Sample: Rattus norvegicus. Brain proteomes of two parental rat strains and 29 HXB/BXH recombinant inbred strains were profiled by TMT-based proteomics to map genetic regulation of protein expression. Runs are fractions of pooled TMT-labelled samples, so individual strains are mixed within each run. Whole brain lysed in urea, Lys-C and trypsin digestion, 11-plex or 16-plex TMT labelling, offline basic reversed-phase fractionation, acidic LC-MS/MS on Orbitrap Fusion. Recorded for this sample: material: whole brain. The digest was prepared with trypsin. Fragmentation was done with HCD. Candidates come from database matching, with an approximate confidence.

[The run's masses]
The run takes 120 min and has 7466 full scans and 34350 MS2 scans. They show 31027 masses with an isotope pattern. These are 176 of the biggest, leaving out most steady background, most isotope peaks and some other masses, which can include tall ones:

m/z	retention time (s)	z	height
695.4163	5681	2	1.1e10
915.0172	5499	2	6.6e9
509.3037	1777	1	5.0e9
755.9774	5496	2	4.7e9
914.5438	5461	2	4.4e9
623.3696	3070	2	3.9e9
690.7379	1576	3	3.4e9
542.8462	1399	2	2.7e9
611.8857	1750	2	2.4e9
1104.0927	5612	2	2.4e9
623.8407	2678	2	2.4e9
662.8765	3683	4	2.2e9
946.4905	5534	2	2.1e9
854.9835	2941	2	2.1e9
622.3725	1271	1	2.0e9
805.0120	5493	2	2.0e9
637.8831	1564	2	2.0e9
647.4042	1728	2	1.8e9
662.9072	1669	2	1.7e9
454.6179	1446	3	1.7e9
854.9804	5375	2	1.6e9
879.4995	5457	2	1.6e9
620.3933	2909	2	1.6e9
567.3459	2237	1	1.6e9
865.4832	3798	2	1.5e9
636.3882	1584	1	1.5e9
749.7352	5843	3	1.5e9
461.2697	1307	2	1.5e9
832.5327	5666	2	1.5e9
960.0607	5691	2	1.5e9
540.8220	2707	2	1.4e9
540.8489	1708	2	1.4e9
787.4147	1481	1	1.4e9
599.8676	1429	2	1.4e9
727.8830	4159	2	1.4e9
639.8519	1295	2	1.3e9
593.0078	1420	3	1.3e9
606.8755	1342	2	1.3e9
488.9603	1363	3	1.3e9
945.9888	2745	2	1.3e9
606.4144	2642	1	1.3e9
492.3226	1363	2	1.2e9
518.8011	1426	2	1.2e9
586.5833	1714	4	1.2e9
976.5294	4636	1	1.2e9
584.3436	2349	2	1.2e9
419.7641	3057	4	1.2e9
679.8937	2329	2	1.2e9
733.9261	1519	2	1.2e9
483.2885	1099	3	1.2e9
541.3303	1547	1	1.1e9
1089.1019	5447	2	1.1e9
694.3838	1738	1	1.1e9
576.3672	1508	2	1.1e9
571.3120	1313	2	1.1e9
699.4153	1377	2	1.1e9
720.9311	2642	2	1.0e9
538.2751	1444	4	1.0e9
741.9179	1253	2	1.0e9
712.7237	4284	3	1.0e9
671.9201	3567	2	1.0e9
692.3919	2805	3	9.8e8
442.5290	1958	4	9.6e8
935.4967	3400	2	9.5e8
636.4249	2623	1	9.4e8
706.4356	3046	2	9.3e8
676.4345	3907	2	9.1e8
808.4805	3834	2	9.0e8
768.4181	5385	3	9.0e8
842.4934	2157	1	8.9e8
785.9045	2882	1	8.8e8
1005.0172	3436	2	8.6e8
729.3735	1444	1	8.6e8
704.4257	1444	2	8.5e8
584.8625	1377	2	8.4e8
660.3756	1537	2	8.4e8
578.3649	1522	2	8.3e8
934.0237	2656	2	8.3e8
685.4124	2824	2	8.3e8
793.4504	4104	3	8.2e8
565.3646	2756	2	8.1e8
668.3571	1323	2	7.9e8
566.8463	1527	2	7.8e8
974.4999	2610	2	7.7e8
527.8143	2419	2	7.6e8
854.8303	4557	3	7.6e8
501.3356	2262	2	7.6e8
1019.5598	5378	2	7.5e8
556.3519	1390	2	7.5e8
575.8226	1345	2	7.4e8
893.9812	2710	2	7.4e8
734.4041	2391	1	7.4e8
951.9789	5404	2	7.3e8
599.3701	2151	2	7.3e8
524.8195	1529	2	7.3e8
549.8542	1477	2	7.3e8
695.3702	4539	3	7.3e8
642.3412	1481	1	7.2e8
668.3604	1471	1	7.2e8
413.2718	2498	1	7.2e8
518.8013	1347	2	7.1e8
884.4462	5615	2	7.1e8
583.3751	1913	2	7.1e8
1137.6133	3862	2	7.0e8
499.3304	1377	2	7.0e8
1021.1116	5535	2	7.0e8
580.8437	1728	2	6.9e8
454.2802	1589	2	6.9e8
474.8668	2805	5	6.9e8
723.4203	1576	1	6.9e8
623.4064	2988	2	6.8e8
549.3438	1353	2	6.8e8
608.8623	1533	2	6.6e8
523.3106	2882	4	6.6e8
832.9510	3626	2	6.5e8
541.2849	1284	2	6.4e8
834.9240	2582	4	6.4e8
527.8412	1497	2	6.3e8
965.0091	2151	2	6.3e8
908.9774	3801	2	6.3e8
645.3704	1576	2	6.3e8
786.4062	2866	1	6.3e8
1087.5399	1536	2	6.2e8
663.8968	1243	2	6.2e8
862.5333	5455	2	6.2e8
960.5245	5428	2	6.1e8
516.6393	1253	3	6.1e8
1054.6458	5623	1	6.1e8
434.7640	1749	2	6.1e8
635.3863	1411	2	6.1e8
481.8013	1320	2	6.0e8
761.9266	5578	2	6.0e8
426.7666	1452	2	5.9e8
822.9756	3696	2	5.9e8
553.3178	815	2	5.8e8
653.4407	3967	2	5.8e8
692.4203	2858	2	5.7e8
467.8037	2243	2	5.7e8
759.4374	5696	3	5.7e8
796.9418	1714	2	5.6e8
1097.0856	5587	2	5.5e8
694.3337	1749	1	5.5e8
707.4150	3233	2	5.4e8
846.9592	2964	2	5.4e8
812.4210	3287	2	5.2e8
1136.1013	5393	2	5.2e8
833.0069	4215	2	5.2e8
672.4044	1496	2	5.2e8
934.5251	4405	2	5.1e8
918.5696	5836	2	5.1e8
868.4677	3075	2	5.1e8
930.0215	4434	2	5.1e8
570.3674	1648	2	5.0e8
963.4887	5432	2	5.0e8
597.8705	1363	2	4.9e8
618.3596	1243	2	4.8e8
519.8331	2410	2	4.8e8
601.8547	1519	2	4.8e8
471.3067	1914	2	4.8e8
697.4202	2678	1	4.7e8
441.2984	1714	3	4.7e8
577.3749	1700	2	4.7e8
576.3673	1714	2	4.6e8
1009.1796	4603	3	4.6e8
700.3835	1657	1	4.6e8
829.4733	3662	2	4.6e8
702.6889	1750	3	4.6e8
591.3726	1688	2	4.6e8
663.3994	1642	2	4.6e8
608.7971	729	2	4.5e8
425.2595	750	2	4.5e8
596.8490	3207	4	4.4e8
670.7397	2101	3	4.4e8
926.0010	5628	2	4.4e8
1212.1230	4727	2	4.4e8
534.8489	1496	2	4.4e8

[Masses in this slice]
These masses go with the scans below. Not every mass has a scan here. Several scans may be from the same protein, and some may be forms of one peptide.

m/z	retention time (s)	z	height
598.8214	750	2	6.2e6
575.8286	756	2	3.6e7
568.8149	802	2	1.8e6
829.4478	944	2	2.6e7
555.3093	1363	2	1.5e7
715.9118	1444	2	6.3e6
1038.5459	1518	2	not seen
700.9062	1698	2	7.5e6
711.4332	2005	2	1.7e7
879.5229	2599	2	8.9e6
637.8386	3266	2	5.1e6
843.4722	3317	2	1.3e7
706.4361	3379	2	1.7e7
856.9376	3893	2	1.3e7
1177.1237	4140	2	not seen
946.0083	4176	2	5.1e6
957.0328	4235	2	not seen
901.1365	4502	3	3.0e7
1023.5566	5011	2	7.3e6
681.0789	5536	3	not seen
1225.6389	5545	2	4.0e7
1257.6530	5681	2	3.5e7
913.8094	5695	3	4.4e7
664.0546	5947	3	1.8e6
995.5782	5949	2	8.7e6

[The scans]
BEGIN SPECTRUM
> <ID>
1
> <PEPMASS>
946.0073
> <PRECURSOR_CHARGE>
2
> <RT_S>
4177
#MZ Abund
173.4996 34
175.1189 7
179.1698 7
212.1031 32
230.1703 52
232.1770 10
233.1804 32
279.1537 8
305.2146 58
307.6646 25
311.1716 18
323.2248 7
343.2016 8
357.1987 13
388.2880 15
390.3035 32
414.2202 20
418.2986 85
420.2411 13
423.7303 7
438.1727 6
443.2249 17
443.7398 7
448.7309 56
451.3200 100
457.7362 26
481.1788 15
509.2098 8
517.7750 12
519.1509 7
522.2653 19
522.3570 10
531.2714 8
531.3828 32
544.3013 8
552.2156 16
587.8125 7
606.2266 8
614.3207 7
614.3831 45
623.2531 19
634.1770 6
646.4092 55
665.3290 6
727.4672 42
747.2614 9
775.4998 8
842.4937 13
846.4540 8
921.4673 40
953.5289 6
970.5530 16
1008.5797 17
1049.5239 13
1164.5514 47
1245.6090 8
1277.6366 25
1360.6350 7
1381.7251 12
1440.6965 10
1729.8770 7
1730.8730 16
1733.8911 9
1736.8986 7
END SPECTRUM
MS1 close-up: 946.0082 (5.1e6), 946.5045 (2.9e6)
Matches:
  (tmtpro)-LLDC(cam)DQDLYK(tmtpro), 99%
Peaks accounted for: 305.2146 (intact tag), 390.3035 (a(1)), 418.2986 (b(1)), 451.3200 (y(1)), 519.1509 (internal DC(cam)DQ), 531.3828 (b(2)), 614.3831 (y(2)), 646.4092 (b(3)), 727.4672 (y(3)), 842.4937 (y(4)), 921.4673 (b(5)), 953.5289 (y(5)-NH3), 970.5530 (y(5)), 1049.5239 (b(6)), 1164.5514 (b(7)), 1245.6090 (y(7)), 1277.6366 (b(8)), 1360.6350 (y(8)), 1440.6965 (b(9))

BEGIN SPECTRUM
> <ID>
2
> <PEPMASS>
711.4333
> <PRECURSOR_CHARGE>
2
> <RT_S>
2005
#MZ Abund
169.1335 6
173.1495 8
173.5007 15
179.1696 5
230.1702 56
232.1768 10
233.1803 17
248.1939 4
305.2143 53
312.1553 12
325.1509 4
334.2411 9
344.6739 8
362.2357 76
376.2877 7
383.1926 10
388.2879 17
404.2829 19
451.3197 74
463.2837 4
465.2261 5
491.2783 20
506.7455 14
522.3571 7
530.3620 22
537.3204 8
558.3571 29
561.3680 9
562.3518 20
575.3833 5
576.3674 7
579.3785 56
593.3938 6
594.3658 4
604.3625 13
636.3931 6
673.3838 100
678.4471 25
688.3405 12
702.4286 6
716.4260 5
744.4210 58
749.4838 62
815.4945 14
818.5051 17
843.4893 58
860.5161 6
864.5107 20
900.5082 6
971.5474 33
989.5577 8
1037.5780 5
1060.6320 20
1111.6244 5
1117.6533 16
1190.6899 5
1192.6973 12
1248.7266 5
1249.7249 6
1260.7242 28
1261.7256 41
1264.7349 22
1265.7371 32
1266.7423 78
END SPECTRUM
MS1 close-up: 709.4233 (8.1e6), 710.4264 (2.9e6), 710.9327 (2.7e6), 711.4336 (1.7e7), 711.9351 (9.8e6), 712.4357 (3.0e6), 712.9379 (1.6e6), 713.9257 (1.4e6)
Matches:
  (tmtpro)-GPVDAVQK(tmtpro), 99%
Peaks accounted for: 305.2143 (intact tag), 312.1553 (internal PVD), 334.2411 (a(1)), 362.2357 (b(1)), 383.1926 (internal PVDA), 451.3197 (y(1)), 530.3620 (a(3)), 558.3571 (b(3)), 561.3680 (y(2)-H2O), 562.3518 (y(2)-NH3), 579.3785 (y(2)), 673.3838 (b(4)), 678.4471 (y(3)), 702.4286 (prec-H2O²⁺), 716.4260 (a(5)), 744.4210 (b(5)), 749.4838 (y(4)), 815.4945 (a(6)), 843.4893 (b(6)), 864.5107 (y(5)), 971.5474 (b(7)), 1060.6320 (y(7))

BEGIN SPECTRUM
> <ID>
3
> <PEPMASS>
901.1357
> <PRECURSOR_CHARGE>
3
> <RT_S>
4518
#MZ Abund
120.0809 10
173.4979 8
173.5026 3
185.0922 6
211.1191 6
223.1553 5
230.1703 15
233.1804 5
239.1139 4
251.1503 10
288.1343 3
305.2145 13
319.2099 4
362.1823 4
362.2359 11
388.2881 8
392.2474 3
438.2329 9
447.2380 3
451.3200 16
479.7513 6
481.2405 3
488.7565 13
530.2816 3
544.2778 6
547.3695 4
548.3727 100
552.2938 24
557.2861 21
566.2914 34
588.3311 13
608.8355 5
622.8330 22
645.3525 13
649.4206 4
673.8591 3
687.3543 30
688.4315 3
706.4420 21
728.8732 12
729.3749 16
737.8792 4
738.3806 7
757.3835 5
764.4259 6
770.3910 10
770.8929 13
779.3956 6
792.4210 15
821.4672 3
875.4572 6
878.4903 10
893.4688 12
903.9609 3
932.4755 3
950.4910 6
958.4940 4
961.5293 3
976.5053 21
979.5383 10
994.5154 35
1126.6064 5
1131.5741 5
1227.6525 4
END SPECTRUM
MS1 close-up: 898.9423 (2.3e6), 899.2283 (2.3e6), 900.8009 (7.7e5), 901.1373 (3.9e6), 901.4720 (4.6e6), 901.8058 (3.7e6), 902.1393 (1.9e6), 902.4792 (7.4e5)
Matches:
  (tmtpro)-GPEGFTTHLETTFTGDGTPK(tmtpro), 99%
Peaks accounted for: 120.0809 (imm F), 211.1191 (internal TH-CO), 223.1553 (internal HL-CO), 239.1139 (internal TH), 251.1503 (internal HL), 305.2145 (intact tag), 362.2359 (b(1)), 451.3200 (y(1)), 481.2405 (internal THLE), 548.3727 (y(2)), 557.2861 (b(8)-H2O²⁺), 566.2914 (b(8)²⁺), 588.3311 (b(3)), 622.8330 (b(9)²⁺), 645.3525 (b(4)), 649.4206 (y(3)), 687.3543 (b(10)²⁺), 688.4315 (y(4)-H2O), 706.4420 (y(4)), 728.8732 (b(11)-H2O²⁺), 729.3749 (y(11)²⁺), 737.8792 (b(11)²⁺), 738.3806 (b(11)²⁺ isotope), 764.4259 (a(5)), 779.3956 (b(12)-H2O²⁺), 792.4210 (b(5)), 821.4672 (y(5)), 875.4572 (b(6)-H2O), 878.4903 (y(6)), 893.4688 (b(6)), 961.5293 (y(7)-H2O), 976.5053 (b(7)-H2O), 979.5383 (y(7)), 994.5154 (b(7)), 1126.6064 (y(8)), 1131.5741 (b(8)), 1227.6525 (y(9))

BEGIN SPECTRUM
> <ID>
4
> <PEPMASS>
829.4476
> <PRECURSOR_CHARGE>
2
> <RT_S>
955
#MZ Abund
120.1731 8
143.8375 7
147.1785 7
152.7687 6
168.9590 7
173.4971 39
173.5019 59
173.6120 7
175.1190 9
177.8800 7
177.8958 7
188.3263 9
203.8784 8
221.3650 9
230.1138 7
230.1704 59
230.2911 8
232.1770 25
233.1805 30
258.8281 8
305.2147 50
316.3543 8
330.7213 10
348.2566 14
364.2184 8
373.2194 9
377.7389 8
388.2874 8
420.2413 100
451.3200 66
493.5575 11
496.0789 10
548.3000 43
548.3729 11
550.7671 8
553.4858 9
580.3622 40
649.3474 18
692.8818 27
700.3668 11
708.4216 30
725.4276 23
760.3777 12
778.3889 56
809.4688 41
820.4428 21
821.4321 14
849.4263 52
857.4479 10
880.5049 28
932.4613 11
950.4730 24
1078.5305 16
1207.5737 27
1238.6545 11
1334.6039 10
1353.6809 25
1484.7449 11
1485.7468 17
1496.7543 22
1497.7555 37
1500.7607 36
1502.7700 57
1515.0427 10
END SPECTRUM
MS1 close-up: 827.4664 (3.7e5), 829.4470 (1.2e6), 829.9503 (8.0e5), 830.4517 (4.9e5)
Matches:
  (tmtpro)-DQTEATQEK(tmtpro), 99%
Peaks accounted for: 230.1138 (internal QT), 305.2147 (intact tag), 420.2413 (b(1)), 451.3200 (y(1)), 548.3000 (b(2)), 580.3622 (y(2)), 649.3474 (b(3)), 708.4216 (y(3)), 760.3777 (b(4)-H2O), 778.3889 (b(4)), 809.4688 (y(4)), 820.4428 (prec-H2O²⁺), 821.4321 (a(5)), 849.4263 (b(5)), 880.5049 (y(5)), 932.4613 (b(6)-H2O), 950.4730 (b(6)), 1078.5305 (b(7)), 1207.5737 (b(8)), 1238.6545 (y(8))

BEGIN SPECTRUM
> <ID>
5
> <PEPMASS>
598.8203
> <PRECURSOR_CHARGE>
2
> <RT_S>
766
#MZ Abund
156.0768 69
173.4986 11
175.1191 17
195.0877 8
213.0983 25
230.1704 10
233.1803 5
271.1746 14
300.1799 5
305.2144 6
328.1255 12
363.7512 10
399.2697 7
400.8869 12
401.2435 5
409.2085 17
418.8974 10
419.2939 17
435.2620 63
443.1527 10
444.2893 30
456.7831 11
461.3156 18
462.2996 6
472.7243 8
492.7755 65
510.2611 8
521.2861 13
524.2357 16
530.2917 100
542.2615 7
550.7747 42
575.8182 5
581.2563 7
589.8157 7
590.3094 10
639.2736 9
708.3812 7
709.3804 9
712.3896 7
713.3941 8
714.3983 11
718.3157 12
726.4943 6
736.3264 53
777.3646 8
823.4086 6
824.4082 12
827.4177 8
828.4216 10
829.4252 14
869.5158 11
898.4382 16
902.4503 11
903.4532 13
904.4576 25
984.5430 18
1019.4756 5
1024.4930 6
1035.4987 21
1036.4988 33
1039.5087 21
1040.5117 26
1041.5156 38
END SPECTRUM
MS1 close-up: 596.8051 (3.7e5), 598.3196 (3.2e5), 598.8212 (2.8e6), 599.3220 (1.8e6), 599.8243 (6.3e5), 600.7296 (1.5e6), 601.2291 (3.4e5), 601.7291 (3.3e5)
Matches:
  (tmtpro)-RPPVDDGH, 99%
Peaks accounted for: 156.0768 (y(1)), 195.0877 (y(2)-H2O), 213.0983 (y(2)), 305.2144 (intact tag), 328.1255 (y(3)), 409.2085 (internal PPVD), 435.2620 (b(5)²⁺), 443.1527 (y(4)), 461.3156 (b(1)), 492.7755 (b(6)²⁺), 521.2861 (b(7)²⁺), 524.2357 (internal PPVDD), 581.2563 (internal PPVDDG), 589.8157 (prec-H2O²⁺), 590.3094 (prec-NH3²⁺), 639.2736 (y(6)), 718.3157 (y(7)-H2O), 736.3264 (y(7)), 869.5158 (b(5)), 984.5430 (b(6))

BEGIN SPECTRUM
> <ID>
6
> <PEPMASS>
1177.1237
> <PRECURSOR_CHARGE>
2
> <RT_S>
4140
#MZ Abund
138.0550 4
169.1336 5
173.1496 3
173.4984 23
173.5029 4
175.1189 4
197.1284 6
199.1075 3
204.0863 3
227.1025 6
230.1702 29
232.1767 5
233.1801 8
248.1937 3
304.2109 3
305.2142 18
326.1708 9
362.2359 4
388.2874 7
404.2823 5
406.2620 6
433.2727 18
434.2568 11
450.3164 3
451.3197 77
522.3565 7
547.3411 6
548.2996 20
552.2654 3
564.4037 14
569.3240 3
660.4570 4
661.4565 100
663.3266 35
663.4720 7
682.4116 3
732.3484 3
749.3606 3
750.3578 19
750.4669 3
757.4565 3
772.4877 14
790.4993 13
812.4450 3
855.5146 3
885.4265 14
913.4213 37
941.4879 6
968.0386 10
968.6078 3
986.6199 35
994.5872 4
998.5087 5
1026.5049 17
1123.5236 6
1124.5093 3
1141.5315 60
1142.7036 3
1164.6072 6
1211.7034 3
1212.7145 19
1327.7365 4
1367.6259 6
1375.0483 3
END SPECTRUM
Matches:
  (tmtpro)-QDDSYIDPEPVEPLK(tmtpro), 99%
Peaks accounted for: 169.1336 (internal PV-CO), 197.1284 (internal PV), 199.1075 (internal PE-CO), 227.1025 (internal PE), 305.2142 (intact tag), 326.1708 (internal IDP), 433.2727 (b(1)), 451.3197 (y(1)), 548.2996 (b(2)), 552.2654 (internal PEPVE), 564.4037 (y(2)), 661.4565 (y(3)), 663.3266 (b(3)), 732.3484 (b(4)-H2O), 750.3578 (b(4)), 772.4877 (y(4)-H2O), 790.4993 (y(4)), 885.4265 (a(5)), 913.4213 (b(5)), 968.6078 (y(6)-H2O), 986.6199 (y(6)), 998.5087 (a(6)), 1026.5049 (b(6)), 1123.5236 (b(7)-H2O), 1124.5093 (b(7)-NH3), 1141.5315 (b(7)), 1212.7145 (y(8)), 1327.7365 (y(9)), 1367.6259 (b(9))

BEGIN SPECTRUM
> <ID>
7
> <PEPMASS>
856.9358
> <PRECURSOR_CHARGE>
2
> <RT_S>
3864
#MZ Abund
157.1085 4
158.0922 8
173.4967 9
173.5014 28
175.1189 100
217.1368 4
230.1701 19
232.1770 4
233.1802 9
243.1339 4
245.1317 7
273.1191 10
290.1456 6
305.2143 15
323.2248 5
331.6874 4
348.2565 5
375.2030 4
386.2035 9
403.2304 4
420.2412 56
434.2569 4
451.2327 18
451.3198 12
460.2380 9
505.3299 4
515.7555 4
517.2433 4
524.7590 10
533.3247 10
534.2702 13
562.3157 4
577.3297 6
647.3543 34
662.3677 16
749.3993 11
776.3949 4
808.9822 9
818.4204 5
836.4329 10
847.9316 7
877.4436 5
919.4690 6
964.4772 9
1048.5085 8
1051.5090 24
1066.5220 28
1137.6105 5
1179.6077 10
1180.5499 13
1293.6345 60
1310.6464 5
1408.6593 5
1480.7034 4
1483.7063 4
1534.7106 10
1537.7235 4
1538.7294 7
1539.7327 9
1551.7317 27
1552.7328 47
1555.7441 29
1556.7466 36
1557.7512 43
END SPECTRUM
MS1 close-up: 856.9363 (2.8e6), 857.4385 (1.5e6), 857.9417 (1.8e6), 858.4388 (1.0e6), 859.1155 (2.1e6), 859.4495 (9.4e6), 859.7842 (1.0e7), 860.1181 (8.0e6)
Matches:
  (tmtpro)-DIESSTEIMLDR, 99%
Peaks accounted for: 157.1085 (y(1)-H2O), 158.0922 (y(1)-NH3), 175.1189 (y(1)), 217.1368 (internal IM-CO), 243.1339 (internal IE), 245.1317 (internal IM), 273.1191 (y(2)-NH3), 290.1456 (y(2)), 305.2143 (intact tag), 386.2035 (y(3)-NH3), 403.2304 (y(3)), 420.2412 (b(1)), 505.3299 (a(2)), 517.2433 (y(4)-NH3), 533.3247 (b(2)), 534.2702 (y(4)), 647.3543 (y(5)), 662.3677 (b(3)), 749.3993 (b(4)), 776.3949 (y(6)), 818.4204 (b(5)-H2O), 836.4329 (b(5)), 847.9316 (prec-H2O²⁺), 877.4436 (y(7)), 919.4690 (b(6)-H2O), 964.4772 (y(8)), 1048.5085 (b(7)-H2O), 1051.5090 (y(9)), 1066.5220 (b(7)), 1179.6077 (b(8)), 1180.5499 (y(10)), 1293.6345 (y(11)), 1310.6464 (b(9))

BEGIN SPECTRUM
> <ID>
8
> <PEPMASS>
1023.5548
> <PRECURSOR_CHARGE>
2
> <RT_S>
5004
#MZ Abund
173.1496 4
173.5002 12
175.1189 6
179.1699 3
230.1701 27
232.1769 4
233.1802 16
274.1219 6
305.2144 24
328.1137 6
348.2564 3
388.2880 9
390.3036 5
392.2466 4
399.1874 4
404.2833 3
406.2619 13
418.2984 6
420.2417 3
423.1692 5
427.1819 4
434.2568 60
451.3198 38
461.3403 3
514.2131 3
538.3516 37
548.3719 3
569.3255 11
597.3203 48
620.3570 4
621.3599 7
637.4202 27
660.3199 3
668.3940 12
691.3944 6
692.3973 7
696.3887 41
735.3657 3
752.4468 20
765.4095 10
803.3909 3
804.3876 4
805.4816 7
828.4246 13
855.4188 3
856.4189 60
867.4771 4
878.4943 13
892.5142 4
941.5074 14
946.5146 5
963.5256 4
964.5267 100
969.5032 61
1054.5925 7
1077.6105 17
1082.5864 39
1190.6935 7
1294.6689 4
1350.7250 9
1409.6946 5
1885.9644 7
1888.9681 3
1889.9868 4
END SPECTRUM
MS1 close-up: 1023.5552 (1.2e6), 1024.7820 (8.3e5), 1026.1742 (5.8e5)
Matches:
  (tmtpro)-EYVC(cam)LLPDDVSK(tmtpro), 99%
Peaks accounted for: 274.1219 (internal C(cam)L), 305.2144 (intact tag), 328.1137 (internal PDD), 406.2619 (a(1)), 423.1692 (internal YVC(cam)), 427.1819 (internal PDDV), 434.2568 (b(1)), 451.3198 (y(1)), 514.2131 (internal PDDVS), 538.3516 (y(2)), 569.3255 (a(2)), 597.3203 (b(2)), 637.4202 (y(3)), 668.3940 (a(3)), 696.3887 (b(3)), 752.4468 (y(4)), 828.4246 (a(4)), 856.4189 (b(4)), 867.4771 (y(5)), 941.5074 (a(5)), 946.5146 (y(6)-H2O), 964.5267 (y(6)), 969.5032 (b(5)), 1054.5925 (a(6)), 1077.6105 (y(7)), 1082.5864 (b(6)), 1190.6935 (y(8)), 1294.6689 (b(8)), 1350.7250 (y(9)), 1409.6946 (b(9))

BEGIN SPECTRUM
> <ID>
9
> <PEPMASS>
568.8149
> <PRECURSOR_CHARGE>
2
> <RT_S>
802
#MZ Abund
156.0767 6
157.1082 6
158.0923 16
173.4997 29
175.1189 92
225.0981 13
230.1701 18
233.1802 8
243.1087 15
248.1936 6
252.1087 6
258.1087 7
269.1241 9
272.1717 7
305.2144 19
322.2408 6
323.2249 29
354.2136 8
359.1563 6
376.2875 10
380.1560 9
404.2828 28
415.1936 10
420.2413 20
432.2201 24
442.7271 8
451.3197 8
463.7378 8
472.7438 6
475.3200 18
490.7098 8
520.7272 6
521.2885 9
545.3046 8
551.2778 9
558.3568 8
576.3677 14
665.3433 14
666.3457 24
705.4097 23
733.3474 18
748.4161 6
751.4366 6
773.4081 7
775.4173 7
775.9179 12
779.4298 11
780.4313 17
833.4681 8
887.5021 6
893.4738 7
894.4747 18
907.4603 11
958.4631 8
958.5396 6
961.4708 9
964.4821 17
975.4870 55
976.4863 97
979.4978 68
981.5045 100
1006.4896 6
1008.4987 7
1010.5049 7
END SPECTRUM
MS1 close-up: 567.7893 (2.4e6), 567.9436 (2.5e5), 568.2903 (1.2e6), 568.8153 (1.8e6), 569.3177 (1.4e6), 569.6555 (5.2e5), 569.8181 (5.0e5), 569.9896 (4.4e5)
Matches:
  (tmtpro)-GITEQER, 45%
Peaks accounted for: 157.1082 (y(1)-H2O), 158.0923 (y(1)-NH3), 175.1189 (y(1)), 305.2144 (intact tag), 415.1936 (y(3)-NH3), 432.2201 (y(3)), 475.3200 (b(2)), 558.3568 (b(3)-H2O), 576.3677 (b(3)), 705.4097 (b(4)), 833.4681 (b(5))

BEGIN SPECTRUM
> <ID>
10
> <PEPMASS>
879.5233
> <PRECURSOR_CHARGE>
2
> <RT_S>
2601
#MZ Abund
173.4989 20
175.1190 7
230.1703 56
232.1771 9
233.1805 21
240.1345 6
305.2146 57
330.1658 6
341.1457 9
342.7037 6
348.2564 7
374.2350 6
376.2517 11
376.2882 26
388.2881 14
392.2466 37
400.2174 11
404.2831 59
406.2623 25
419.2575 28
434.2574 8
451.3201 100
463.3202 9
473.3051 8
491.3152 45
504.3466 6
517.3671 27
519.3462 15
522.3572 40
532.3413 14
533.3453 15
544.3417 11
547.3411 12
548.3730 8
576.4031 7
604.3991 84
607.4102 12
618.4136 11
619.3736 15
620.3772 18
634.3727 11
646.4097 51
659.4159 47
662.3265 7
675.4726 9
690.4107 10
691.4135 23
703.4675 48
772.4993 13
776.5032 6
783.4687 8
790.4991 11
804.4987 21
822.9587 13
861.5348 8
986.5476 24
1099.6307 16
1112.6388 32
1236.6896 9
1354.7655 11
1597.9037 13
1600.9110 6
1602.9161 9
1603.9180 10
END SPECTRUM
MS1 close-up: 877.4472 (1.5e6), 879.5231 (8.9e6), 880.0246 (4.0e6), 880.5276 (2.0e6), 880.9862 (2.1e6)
Matches:
  (tmtpro)-VIEPNEIHAK(tmtpro), 99%
Peaks accounted for: 305.2146 (intact tag), 341.1457 (internal EPN), 376.2882 (a(1)), 404.2831 (b(1)), 451.3201 (y(1)), 504.3466 (y(2)-H2O), 517.3671 (b(2)), 522.3572 (y(2)), 618.4136 (a(3)), 646.4097 (b(3)), 659.4159 (y(3)), 662.3265 (internal PNEIHA), 772.4993 (y(4)), 986.5476 (b(6)), 1099.6307 (b(7)), 1112.6388 (y(7)), 1236.6896 (b(8)), 1354.7655 (y(9))

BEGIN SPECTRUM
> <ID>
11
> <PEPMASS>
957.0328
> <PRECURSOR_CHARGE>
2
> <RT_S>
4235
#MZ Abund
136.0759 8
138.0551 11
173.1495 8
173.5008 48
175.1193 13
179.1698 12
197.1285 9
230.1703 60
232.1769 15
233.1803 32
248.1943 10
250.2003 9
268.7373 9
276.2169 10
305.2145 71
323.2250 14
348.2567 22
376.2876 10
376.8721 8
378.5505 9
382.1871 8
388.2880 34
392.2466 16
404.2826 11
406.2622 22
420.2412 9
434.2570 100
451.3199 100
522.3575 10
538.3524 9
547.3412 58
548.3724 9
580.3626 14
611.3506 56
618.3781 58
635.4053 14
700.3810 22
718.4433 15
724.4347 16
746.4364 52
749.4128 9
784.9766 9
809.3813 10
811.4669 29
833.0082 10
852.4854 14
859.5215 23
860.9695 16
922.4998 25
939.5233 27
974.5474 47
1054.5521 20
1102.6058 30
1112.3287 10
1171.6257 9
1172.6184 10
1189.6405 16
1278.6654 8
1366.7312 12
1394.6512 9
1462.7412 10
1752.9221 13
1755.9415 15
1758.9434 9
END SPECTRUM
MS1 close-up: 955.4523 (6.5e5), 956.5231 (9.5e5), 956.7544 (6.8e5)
Matches:
  (tmtpro)-ELAQLDQSIC(cam)K(tmtpro), 99%
Peaks accounted for: 305.2145 (intact tag), 406.2622 (a(1)), 434.2570 (b(1)), 451.3199 (y(1)), 547.3412 (b(2)), 611.3506 (y(2)), 618.3781 (b(3)), 718.4433 (a(4)), 724.4347 (y(3)), 746.4364 (b(4)), 811.4669 (y(4)), 859.5215 (b(5)), 922.4998 (y(5)-NH3), 939.5233 (y(5)), 974.5474 (b(6)), 1054.5521 (y(6)), 1102.6058 (b(7)), 1171.6257 (b(8)-H2O), 1172.6184 (b(8)-NH3), 1189.6405 (b(8)), 1278.6654 (y(8)-NH3), 1366.7312 (y(9)), 1462.7412 (b(10))

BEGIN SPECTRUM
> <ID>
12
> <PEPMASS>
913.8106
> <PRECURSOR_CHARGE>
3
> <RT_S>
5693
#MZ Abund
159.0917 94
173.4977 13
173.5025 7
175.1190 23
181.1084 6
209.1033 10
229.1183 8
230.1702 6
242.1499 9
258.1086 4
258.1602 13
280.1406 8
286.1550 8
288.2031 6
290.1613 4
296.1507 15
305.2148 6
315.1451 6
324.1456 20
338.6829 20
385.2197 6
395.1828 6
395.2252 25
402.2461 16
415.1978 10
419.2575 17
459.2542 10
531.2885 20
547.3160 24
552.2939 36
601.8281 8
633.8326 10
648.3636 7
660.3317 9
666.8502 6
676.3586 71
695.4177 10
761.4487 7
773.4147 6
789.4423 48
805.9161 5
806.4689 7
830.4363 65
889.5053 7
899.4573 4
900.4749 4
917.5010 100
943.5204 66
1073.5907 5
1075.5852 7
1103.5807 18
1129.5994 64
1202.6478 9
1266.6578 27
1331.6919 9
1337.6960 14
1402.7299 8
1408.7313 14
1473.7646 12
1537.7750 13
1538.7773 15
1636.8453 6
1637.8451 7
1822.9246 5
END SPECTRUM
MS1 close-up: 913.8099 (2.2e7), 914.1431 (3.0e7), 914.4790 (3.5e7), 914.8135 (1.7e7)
Matches:
  (tmtpro)-NQELQWVEAAHWIGLEENLR, 99%
Peaks accounted for: 159.0917 (imm W), 175.1190 (y(1)), 181.1084 (internal AH-CO), 209.1033 (internal AH), 229.1183 (internal VE), 242.1499 (internal LQ), 258.1086 (internal QE), 258.1602 (internal WV-CO), 280.1406 (internal AAH), 286.1550 (internal WV), 288.2031 (y(2)), 296.1507 (internal HW-CO), 305.2148 (intact tag), 315.1451 (internal QW), 324.1456 (internal HW), 385.2197 (y(3)-NH3), 395.1828 (internal AHW), 402.2461 (y(3)), 415.1978 (internal WVE), 419.2575 (b(1)), 531.2885 (y(4)), 547.3160 (b(2)), 633.8326 (y(10)²⁺), 648.3636 (a(3)), 660.3317 (y(5)), 676.3586 (b(3)), 761.4487 (a(4)), 773.4147 (y(6)), 789.4423 (b(4)), 805.9161 (b(11)²⁺), 830.4363 (y(7)), 889.5053 (a(5)), 900.4749 (b(5)-NH3), 917.5010 (b(5)), 943.5204 (y(8)), 1075.5852 (a(6)), 1103.5807 (b(6)), 1129.5994 (y(9)), 1202.6478 (b(7)), 1266.6578 (y(10)), 1331.6919 (b(8)), 1337.6960 (y(11)), 1402.7299 (b(9)), 1408.7313 (y(12)), 1473.7646 (b(10)), 1537.7750 (y(13)), 1538.7773 (y(13) isotope), 1636.8453 (y(14)), 1637.8451 (y(14) isotope), 1822.9246 (y(15))

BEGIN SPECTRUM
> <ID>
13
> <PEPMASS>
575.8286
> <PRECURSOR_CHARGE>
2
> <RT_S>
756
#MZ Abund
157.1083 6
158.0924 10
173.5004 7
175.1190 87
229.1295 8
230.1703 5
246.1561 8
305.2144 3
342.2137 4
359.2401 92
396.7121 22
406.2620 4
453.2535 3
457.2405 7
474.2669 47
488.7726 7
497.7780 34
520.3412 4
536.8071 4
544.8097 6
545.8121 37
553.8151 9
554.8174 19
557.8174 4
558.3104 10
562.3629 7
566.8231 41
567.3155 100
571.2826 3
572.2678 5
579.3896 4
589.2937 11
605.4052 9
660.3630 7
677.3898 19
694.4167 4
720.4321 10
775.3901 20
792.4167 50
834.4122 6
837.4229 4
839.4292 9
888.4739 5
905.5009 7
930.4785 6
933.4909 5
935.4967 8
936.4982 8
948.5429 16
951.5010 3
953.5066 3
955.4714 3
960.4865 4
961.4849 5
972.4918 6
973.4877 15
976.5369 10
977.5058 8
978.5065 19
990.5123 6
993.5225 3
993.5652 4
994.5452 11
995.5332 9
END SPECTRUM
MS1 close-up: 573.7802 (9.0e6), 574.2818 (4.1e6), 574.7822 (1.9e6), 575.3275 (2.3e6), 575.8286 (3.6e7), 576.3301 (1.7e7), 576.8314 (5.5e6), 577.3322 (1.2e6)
Matches:
  (tmtpro)-TRDDLAR, 99%
Peaks accounted for: 157.1083 (y(1)-H2O), 158.0924 (y(1)-NH3), 175.1190 (y(1)), 229.1295 (y(2)-NH3), 246.1561 (y(2)), 305.2144 (intact tag), 342.2137 (y(3)-NH3), 359.2401 (y(3)), 396.7121 (b(4)²⁺), 406.2620 (b(1)), 453.2535 (b(5)²⁺), 457.2405 (y(4)-NH3), 474.2669 (y(4)), 488.7726 (b(6)²⁺), 562.3629 (b(2)), 566.8231 (prec-H2O²⁺), 567.3155 (prec-NH3²⁺), 571.2826 (y(5)-H2O), 572.2678 (y(5)-NH3), 589.2937 (y(5)), 660.3630 (b(3)-NH3), 677.3898 (b(3)), 775.3901 (b(4)-NH3), 792.4167 (b(4)), 888.4739 (b(5)-NH3), 905.5009 (b(5)), 948.5429 (a(6)), 976.5369 (b(6))

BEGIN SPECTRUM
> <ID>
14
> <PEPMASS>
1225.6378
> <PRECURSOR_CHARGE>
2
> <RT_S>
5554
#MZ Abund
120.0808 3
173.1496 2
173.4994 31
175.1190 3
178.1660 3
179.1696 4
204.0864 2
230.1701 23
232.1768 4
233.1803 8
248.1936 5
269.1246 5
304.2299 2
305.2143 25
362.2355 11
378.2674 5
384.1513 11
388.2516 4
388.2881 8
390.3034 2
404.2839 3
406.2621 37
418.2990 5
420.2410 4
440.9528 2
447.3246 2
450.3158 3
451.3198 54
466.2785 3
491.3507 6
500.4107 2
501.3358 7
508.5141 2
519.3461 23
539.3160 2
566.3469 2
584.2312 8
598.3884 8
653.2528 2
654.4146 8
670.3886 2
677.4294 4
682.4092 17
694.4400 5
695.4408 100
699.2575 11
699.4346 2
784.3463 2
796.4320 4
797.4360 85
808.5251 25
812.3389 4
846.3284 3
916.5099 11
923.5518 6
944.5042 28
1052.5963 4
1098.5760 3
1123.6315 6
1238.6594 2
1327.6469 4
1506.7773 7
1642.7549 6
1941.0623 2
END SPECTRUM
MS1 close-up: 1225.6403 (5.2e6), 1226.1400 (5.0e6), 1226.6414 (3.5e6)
Matches:
  (tmtpro)-TLYDFPGNDAEDLPFK(tmtpro), 99%
Peaks accounted for: 120.0808 (imm F), 269.1246 (internal PGN), 305.2143 (intact tag), 378.2674 (a(1)), 384.1513 (internal PGND), 406.2621 (b(1)), 451.3198 (y(1)), 491.3507 (a(2)), 501.3358 (b(2)-H2O), 519.3461 (b(2)), 584.2312 (internal PGNDAE), 598.3884 (y(2)), 654.4146 (a(3)), 677.4294 (y(3)-H2O), 682.4092 (b(3)), 695.4408 (y(3)), 797.4360 (b(4)), 808.5251 (y(4)), 916.5099 (a(5)), 923.5518 (y(5)), 944.5042 (b(5)), 1052.5963 (y(6)), 1098.5760 (b(7)), 1123.6315 (y(7)), 1238.6594 (y(8)), 1327.6469 (b(9)), 1506.7773 (y(11)), 1642.7549 (b(12))

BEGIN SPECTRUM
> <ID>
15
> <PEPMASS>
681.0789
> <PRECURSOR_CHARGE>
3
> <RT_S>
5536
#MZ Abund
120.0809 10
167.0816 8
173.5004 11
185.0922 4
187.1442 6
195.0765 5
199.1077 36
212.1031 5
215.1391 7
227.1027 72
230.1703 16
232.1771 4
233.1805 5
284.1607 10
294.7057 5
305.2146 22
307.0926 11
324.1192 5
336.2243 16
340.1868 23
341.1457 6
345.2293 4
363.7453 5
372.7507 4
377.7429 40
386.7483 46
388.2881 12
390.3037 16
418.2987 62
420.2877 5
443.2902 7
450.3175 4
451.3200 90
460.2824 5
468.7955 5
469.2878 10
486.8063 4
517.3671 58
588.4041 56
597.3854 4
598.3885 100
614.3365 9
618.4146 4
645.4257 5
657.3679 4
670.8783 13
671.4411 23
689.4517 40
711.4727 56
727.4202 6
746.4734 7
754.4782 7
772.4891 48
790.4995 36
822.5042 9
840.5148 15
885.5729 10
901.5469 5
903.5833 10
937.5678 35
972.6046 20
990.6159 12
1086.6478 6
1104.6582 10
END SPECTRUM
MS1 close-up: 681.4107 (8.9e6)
Matches:
  (tmtpro)-IVATTLSNPELFK(tmtpro), 99%
Peaks accounted for: 120.0809 (imm F), 187.1442 (internal TL-CO), 199.1077 (internal PE-CO), 212.1031 (internal NP), 215.1391 (internal TL), 227.1027 (internal PE), 305.2146 (intact tag), 340.1868 (internal PEL), 341.1457 (internal NPE), 390.3037 (a(1)), 418.2987 (b(1)), 451.3200 (y(1)), 460.2824 (y(5)-H2O²⁺), 469.2878 (y(5)²⁺), 517.3671 (b(2)), 588.4041 (b(3)), 598.3885 (y(2)), 671.4411 (b(4)-H2O), 689.4517 (b(4)), 711.4727 (y(3)), 727.4202 (y(10)²⁺), 772.4891 (b(5)-H2O), 790.4995 (b(5)), 822.5042 (y(4)-H2O), 840.5148 (y(4)), 885.5729 (b(6)-H2O), 903.5833 (b(6)), 937.5678 (y(5)), 972.6046 (b(7)-H2O), 990.6159 (b(7)), 1086.6478 (b(8)-H2O), 1104.6582 (b(8))

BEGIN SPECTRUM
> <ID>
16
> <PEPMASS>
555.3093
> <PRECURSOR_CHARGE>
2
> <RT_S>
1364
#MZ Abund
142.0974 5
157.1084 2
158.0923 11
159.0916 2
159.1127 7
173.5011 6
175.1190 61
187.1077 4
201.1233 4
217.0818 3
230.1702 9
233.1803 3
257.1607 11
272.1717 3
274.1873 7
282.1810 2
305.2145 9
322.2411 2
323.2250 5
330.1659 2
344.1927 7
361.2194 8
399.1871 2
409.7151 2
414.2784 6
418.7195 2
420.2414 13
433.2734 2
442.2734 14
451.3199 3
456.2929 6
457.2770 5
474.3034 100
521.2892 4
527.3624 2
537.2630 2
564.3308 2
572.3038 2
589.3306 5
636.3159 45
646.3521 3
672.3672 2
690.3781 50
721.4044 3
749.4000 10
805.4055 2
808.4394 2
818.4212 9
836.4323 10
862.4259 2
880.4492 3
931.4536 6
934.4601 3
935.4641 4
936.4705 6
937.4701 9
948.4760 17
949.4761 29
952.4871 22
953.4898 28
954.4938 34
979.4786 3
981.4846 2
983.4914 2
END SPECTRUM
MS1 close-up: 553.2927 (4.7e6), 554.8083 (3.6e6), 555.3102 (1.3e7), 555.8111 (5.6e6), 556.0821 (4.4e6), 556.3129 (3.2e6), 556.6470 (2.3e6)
Matches:
  (tmtpro)-DTDLSVR, 99%
Peaks accounted for: 157.1084 (y(1)-H2O), 158.0923 (y(1)-NH3), 159.1127 (internal SV-CO), 175.1190 (y(1)), 187.1077 (internal SV), 201.1233 (internal LS), 217.0818 (internal TD), 257.1607 (y(2)-NH3), 274.1873 (y(2)), 305.2145 (intact tag), 330.1659 (internal TDL), 344.1927 (y(3)-NH3), 361.2194 (y(3)), 420.2414 (b(1)), 456.2929 (y(4)-H2O), 457.2770 (y(4)-NH3), 474.3034 (y(4)), 521.2892 (b(2)), 572.3038 (y(5)-NH3), 589.3306 (y(5)), 636.3159 (b(3)), 672.3672 (y(6)-H2O), 690.3781 (y(6)), 721.4044 (a(4)), 749.4000 (b(4)), 808.4394 (a(5)), 818.4212 (b(5)-H2O), 836.4323 (b(5))

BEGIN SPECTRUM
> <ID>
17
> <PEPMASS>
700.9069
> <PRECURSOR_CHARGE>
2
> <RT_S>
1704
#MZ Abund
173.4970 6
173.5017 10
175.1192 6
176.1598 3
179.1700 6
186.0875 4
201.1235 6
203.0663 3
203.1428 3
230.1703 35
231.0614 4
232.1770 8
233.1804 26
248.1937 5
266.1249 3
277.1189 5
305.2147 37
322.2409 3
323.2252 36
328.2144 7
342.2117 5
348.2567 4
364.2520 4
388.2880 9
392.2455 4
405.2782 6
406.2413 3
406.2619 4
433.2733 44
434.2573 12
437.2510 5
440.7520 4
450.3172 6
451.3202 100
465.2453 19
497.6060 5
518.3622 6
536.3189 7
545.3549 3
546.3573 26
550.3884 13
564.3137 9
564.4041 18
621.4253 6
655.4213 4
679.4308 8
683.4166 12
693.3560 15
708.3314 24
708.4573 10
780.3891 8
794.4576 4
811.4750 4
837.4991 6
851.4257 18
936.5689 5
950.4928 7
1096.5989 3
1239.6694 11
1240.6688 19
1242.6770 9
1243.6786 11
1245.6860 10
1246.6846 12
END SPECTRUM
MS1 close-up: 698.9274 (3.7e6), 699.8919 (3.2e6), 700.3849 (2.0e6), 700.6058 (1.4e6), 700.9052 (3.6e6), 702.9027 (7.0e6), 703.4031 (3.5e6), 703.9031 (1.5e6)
Matches:
  (tmtpro)-C(cam)VESAVK(tmtpro), 99%
Peaks accounted for: 305.2147 (intact tag), 437.2510 (a(1)), 451.3202 (y(1)), 465.2453 (b(1)), 536.3189 (a(2)), 550.3884 (y(2)), 564.3137 (b(2)), 621.4253 (y(3)), 693.3560 (b(3)), 708.4573 (y(4)), 780.3891 (b(4)), 837.4991 (y(5)), 851.4257 (b(5)), 936.5689 (y(6)), 950.4928 (b(6))

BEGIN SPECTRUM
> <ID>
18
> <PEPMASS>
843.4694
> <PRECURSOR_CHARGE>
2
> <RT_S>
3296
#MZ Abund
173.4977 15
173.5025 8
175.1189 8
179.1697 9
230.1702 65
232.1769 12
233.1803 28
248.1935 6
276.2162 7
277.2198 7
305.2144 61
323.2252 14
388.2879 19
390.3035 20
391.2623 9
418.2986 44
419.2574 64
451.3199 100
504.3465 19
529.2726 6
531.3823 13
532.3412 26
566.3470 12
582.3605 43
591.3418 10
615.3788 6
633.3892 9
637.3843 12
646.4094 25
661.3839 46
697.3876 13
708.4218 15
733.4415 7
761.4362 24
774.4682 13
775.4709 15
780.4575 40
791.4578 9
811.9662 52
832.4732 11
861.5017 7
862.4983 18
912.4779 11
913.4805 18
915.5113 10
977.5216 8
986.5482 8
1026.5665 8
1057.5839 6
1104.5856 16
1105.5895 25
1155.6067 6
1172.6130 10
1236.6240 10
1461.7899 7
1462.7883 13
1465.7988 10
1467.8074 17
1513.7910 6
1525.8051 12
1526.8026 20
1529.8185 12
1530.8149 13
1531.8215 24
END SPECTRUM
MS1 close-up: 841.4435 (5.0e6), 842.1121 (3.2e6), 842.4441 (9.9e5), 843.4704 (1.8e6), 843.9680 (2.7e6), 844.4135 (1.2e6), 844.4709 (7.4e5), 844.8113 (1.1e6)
Matches:
  (tmtpro)-NLELSQDMK(tmtpro), 99%
Peaks accounted for: 305.2144 (intact tag), 391.2623 (a(1)), 419.2574 (b(1)), 451.3199 (y(1)), 504.3465 (a(2)), 532.3412 (b(2)), 582.3605 (y(2)), 633.3892 (a(3)), 661.3839 (b(3)), 697.3876 (y(3)), 774.4682 (b(4)), 861.5017 (b(5)), 912.4779 (y(5)), 1104.5856 (b(7))

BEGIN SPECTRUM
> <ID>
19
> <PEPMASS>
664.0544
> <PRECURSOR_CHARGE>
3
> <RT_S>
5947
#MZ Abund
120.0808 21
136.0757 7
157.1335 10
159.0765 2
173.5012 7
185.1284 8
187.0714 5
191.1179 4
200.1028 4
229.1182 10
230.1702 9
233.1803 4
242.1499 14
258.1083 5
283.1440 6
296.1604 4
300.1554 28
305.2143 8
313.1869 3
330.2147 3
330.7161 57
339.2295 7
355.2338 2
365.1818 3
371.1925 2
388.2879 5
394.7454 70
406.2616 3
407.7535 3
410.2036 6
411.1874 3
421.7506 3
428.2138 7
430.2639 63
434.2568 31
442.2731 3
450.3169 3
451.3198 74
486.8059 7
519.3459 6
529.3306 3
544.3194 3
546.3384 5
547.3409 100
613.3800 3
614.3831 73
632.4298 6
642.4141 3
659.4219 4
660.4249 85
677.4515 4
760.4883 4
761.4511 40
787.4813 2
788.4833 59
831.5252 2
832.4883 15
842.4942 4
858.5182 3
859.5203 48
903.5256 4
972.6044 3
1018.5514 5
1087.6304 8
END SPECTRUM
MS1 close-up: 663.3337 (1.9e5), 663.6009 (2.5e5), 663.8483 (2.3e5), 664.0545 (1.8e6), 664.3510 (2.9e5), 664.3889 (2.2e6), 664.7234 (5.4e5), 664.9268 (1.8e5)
Matches:
  (tmtpro)-EILQALDAAFYK(tmtpro), 99%
Peaks accounted for: 120.0808 (imm F), 136.0757 (imm Y), 157.1335 (internal AL-CO), 159.0765 (internal DA-CO), 185.1284 (internal AL), 187.0714 (internal DA), 200.1028 (internal QA), 229.1182 (internal LD), 242.1499 (internal LQ), 258.1083 (internal DAA), 300.1554 (internal ALD), 305.2143 (intact tag), 313.1869 (internal LQA), 355.2338 (internal ILQ), 371.1925 (internal ALDA), 406.2616 (a(1)), 428.2138 (internal QALD), 434.2568 (b(1)), 451.3198 (y(1)), 519.3459 (a(2)), 529.3306 (b(2)-H2O), 547.3409 (b(2)), 614.3831 (y(2)), 632.4298 (a(3)), 642.4141 (b(3)-H2O), 660.4249 (b(3)), 760.4883 (a(4)), 761.4511 (y(3)), 788.4833 (b(4)), 831.5252 (a(5)), 832.4883 (y(4)), 842.4942 (b(5)-NH3), 859.5203 (b(5)), 903.5256 (y(5)), 972.6044 (b(6)), 1018.5514 (y(6)), 1087.6304 (b(7))

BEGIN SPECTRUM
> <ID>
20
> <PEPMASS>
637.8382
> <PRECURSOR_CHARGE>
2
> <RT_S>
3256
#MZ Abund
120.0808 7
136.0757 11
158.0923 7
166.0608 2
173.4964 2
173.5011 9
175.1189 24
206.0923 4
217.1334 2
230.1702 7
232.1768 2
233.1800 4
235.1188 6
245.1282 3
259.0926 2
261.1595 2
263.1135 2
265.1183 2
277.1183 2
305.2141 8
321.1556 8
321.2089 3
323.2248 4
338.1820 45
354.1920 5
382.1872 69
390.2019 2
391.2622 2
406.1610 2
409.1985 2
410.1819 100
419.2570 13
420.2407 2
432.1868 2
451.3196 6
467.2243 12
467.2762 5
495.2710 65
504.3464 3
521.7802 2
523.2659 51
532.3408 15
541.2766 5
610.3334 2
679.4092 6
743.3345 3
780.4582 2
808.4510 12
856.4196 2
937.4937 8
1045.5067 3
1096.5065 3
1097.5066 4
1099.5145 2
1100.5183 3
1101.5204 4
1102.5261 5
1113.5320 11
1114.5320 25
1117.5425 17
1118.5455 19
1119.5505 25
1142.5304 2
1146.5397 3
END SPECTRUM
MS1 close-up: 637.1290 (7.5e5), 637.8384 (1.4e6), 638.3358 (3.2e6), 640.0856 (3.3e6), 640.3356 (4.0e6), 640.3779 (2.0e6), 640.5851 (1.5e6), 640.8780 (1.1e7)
Matches:
  (tmtpro)-NLFEEYR, 99%
Peaks accounted for: 120.0808 (imm F), 136.0757 (imm Y), 158.0923 (y(1)-NH3), 175.1189 (y(1)), 305.2141 (intact tag), 321.1556 (y(2)-NH3), 338.1820 (y(2)), 390.2019 (internal LFE), 391.2622 (a(1)), 406.1610 (internal FEE), 419.2570 (b(1)), 467.2243 (y(3)), 504.3464 (a(2)), 532.3408 (b(2)), 679.4092 (b(3)), 743.3345 (y(5)), 780.4582 (a(4)), 808.4510 (b(4)), 856.4196 (y(6)), 937.4937 (b(5))

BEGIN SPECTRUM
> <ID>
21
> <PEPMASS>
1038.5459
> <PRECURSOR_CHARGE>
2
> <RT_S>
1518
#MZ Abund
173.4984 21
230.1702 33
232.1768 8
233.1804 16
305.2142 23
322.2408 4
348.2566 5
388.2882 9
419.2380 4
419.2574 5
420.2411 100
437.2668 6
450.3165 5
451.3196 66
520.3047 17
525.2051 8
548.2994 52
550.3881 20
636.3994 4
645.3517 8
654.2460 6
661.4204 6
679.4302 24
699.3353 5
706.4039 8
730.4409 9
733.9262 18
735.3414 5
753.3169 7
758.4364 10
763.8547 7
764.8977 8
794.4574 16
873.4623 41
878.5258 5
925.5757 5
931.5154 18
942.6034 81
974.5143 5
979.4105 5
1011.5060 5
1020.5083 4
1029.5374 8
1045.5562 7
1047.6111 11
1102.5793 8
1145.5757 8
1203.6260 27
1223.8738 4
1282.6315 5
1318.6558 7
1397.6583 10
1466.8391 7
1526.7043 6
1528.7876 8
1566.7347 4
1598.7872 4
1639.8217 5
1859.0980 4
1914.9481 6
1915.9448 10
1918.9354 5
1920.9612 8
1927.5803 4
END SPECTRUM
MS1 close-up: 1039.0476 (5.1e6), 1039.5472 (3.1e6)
Matches:
  (tmtpro)-DQPIDTGNHDEVK(tmtpro), 99%
Peaks accounted for: 305.2142 (intact tag), 420.2411 (b(1)), 451.3196 (y(1)), 520.3047 (a(2)), 548.2994 (b(2)), 550.3881 (y(2)), 645.3517 (b(3)), 661.4204 (y(3)-H2O), 679.4302 (y(3)), 699.3353 (b(10)²⁺), 730.4409 (a(4)), 758.4364 (b(4)), 763.8547 (b(11)²⁺), 764.8977 (y(11)²⁺), 794.4574 (y(4)), 873.4623 (b(5)), 931.5154 (y(5)), 974.5143 (b(6)), 1029.5374 (prec-H2O²⁺), 1045.5562 (y(6)), 1102.5793 (y(7)), 1145.5757 (b(8)), 1203.6260 (y(8)), 1282.6315 (b(9)), 1318.6558 (y(9)), 1397.6583 (b(10)), 1526.7043 (b(11)), 1528.7876 (y(11)), 1639.8217 (y(12)-NH3)

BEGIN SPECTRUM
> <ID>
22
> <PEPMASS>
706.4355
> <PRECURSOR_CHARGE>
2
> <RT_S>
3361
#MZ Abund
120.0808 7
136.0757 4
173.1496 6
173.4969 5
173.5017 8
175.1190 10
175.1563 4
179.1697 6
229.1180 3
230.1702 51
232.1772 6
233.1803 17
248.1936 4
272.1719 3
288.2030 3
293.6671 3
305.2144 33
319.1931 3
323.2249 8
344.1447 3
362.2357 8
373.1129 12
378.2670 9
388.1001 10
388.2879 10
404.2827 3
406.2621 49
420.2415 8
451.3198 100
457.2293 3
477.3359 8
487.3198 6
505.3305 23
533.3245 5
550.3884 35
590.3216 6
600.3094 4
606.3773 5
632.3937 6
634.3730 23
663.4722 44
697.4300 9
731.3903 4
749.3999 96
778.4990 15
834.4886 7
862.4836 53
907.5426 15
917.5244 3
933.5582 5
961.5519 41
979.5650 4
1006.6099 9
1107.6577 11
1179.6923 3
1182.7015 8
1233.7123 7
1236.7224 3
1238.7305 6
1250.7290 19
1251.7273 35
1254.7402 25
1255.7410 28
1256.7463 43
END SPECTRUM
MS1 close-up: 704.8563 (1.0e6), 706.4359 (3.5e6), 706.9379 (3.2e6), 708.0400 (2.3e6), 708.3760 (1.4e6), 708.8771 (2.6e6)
Matches:
  (tmtpro)-TVEDLVK(tmtpro), 99%
Peaks accounted for: 229.1180 (internal VE), 305.2144 (intact tag), 344.1447 (internal VED), 378.2670 (a(1)), 406.2621 (b(1)), 451.3198 (y(1)), 457.2293 (internal VEDL), 477.3359 (a(2)), 487.3198 (b(2)-H2O), 505.3305 (b(2)), 550.3884 (y(2)), 606.3773 (a(3)), 634.3730 (b(3)), 663.4722 (y(3)), 697.4300 (prec-H2O²⁺), 731.3903 (b(4)-H2O), 749.3999 (b(4)), 778.4990 (y(4)), 834.4886 (a(5)), 862.4836 (b(5)), 907.5426 (y(5)), 933.5582 (a(6)), 961.5519 (b(6)), 1006.6099 (y(6))

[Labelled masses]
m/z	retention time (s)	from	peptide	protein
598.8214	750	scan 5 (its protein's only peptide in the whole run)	(tmtpro)-RPPVDDGH	Smim13 (rests on one peptide)
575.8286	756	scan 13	(tmtpro)-TRDDLAR	Gsta3 (or a close relative)
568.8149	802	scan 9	(tmtpro)-GITEQER (only a guess)	Syne1, if the peptide is right
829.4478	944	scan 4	(tmtpro)-DQTEATQEK(tmtpro)	Osbpl8
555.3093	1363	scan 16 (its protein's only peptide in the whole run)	(tmtpro)-DTDLSVR	Miga1 (rests on one peptide)
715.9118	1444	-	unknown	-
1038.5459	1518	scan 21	(tmtpro)-DQPIDTGNHDEVK(tmtpro)	Syne1
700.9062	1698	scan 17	(tmtpro)-C(cam)VESAVK(tmtpro)	Gsta3
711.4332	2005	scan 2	(tmtpro)-GPVDAVQK(tmtpro)	Plxnb2
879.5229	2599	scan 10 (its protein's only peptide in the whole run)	(tmtpro)-VIEPNEIHAK(tmtpro)	Selenbp1 (rests on one peptide)
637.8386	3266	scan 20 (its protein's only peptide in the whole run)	(tmtpro)-NLFEEYR	Cnot1 (rests on one peptide)
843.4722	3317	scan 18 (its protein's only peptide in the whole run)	(tmtpro)-NLELSQDMK(tmtpro)	Ppp1r21 (rests on one peptide)
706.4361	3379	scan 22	(tmtpro)-TVEDLVK(tmtpro)	Syne1
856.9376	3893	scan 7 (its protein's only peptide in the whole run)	(tmtpro)-DIESSTEIMLDR	Dgkb (rests on one peptide)
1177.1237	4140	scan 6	(tmtpro)-QDDSYIDPEPVEPLK(tmtpro)	Osbpl8
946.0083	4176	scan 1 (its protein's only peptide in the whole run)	(tmtpro)-LLDC(cam)DQDLYK(tmtpro)	Grk3 (rests on one peptide)
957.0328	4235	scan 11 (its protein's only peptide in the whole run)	(tmtpro)-ELAQLDQSIC(cam)K(tmtpro)	Dipk2a (rests on one peptide)
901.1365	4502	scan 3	(tmtpro)-GPEGFTTHLETTFTGDGTPK(tmtpro)	Nos1
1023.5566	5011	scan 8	(tmtpro)-EYVC(cam)LLPDDVSK(tmtpro)	Syne1
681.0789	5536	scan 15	(tmtpro)-IVATTLSNPELFK(tmtpro)	Got1
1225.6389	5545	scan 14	(tmtpro)-TLYDFPGNDAEDLPFK(tmtpro)	Crkl
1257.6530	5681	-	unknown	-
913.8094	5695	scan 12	(tmtpro)-NQELQWVEAAHWIGLEENLR	Slc4a1
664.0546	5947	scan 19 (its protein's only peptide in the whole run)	(tmtpro)-EILQALDAAFYK(tmtpro)	Ro60 (rests on one peptide)
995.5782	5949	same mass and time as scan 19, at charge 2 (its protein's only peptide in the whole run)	(tmtpro)-EILQALDAAFYK(tmtpro)	Ro60 (rests on one peptide)

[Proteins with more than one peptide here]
- Scans 4 and 6: 2 peptides of Oxysterol-binding protein (Osbpl8, A0A0G2JXN8). These scans cover residues 382-396 and 719-727 of its 910 residues.
- Scans 8, 21 and 22: 3 peptides of Spectrin repeat containing nuclear envelope protein 1 (Syne1, A0ABK0LEP2). These scans cover residues 1142-1154, 2822-2828 and 4468-4479 of its 8820 residues. Scan 9 may belong here too.
- Scans 13 and 17: 2 peptides of Glutathione S-transferase alpha-3 (Gsta3, P04904). These scans cover residues 37-43 and 212-218 of its 221 residues. 1 of the peptides could also come from a close relative.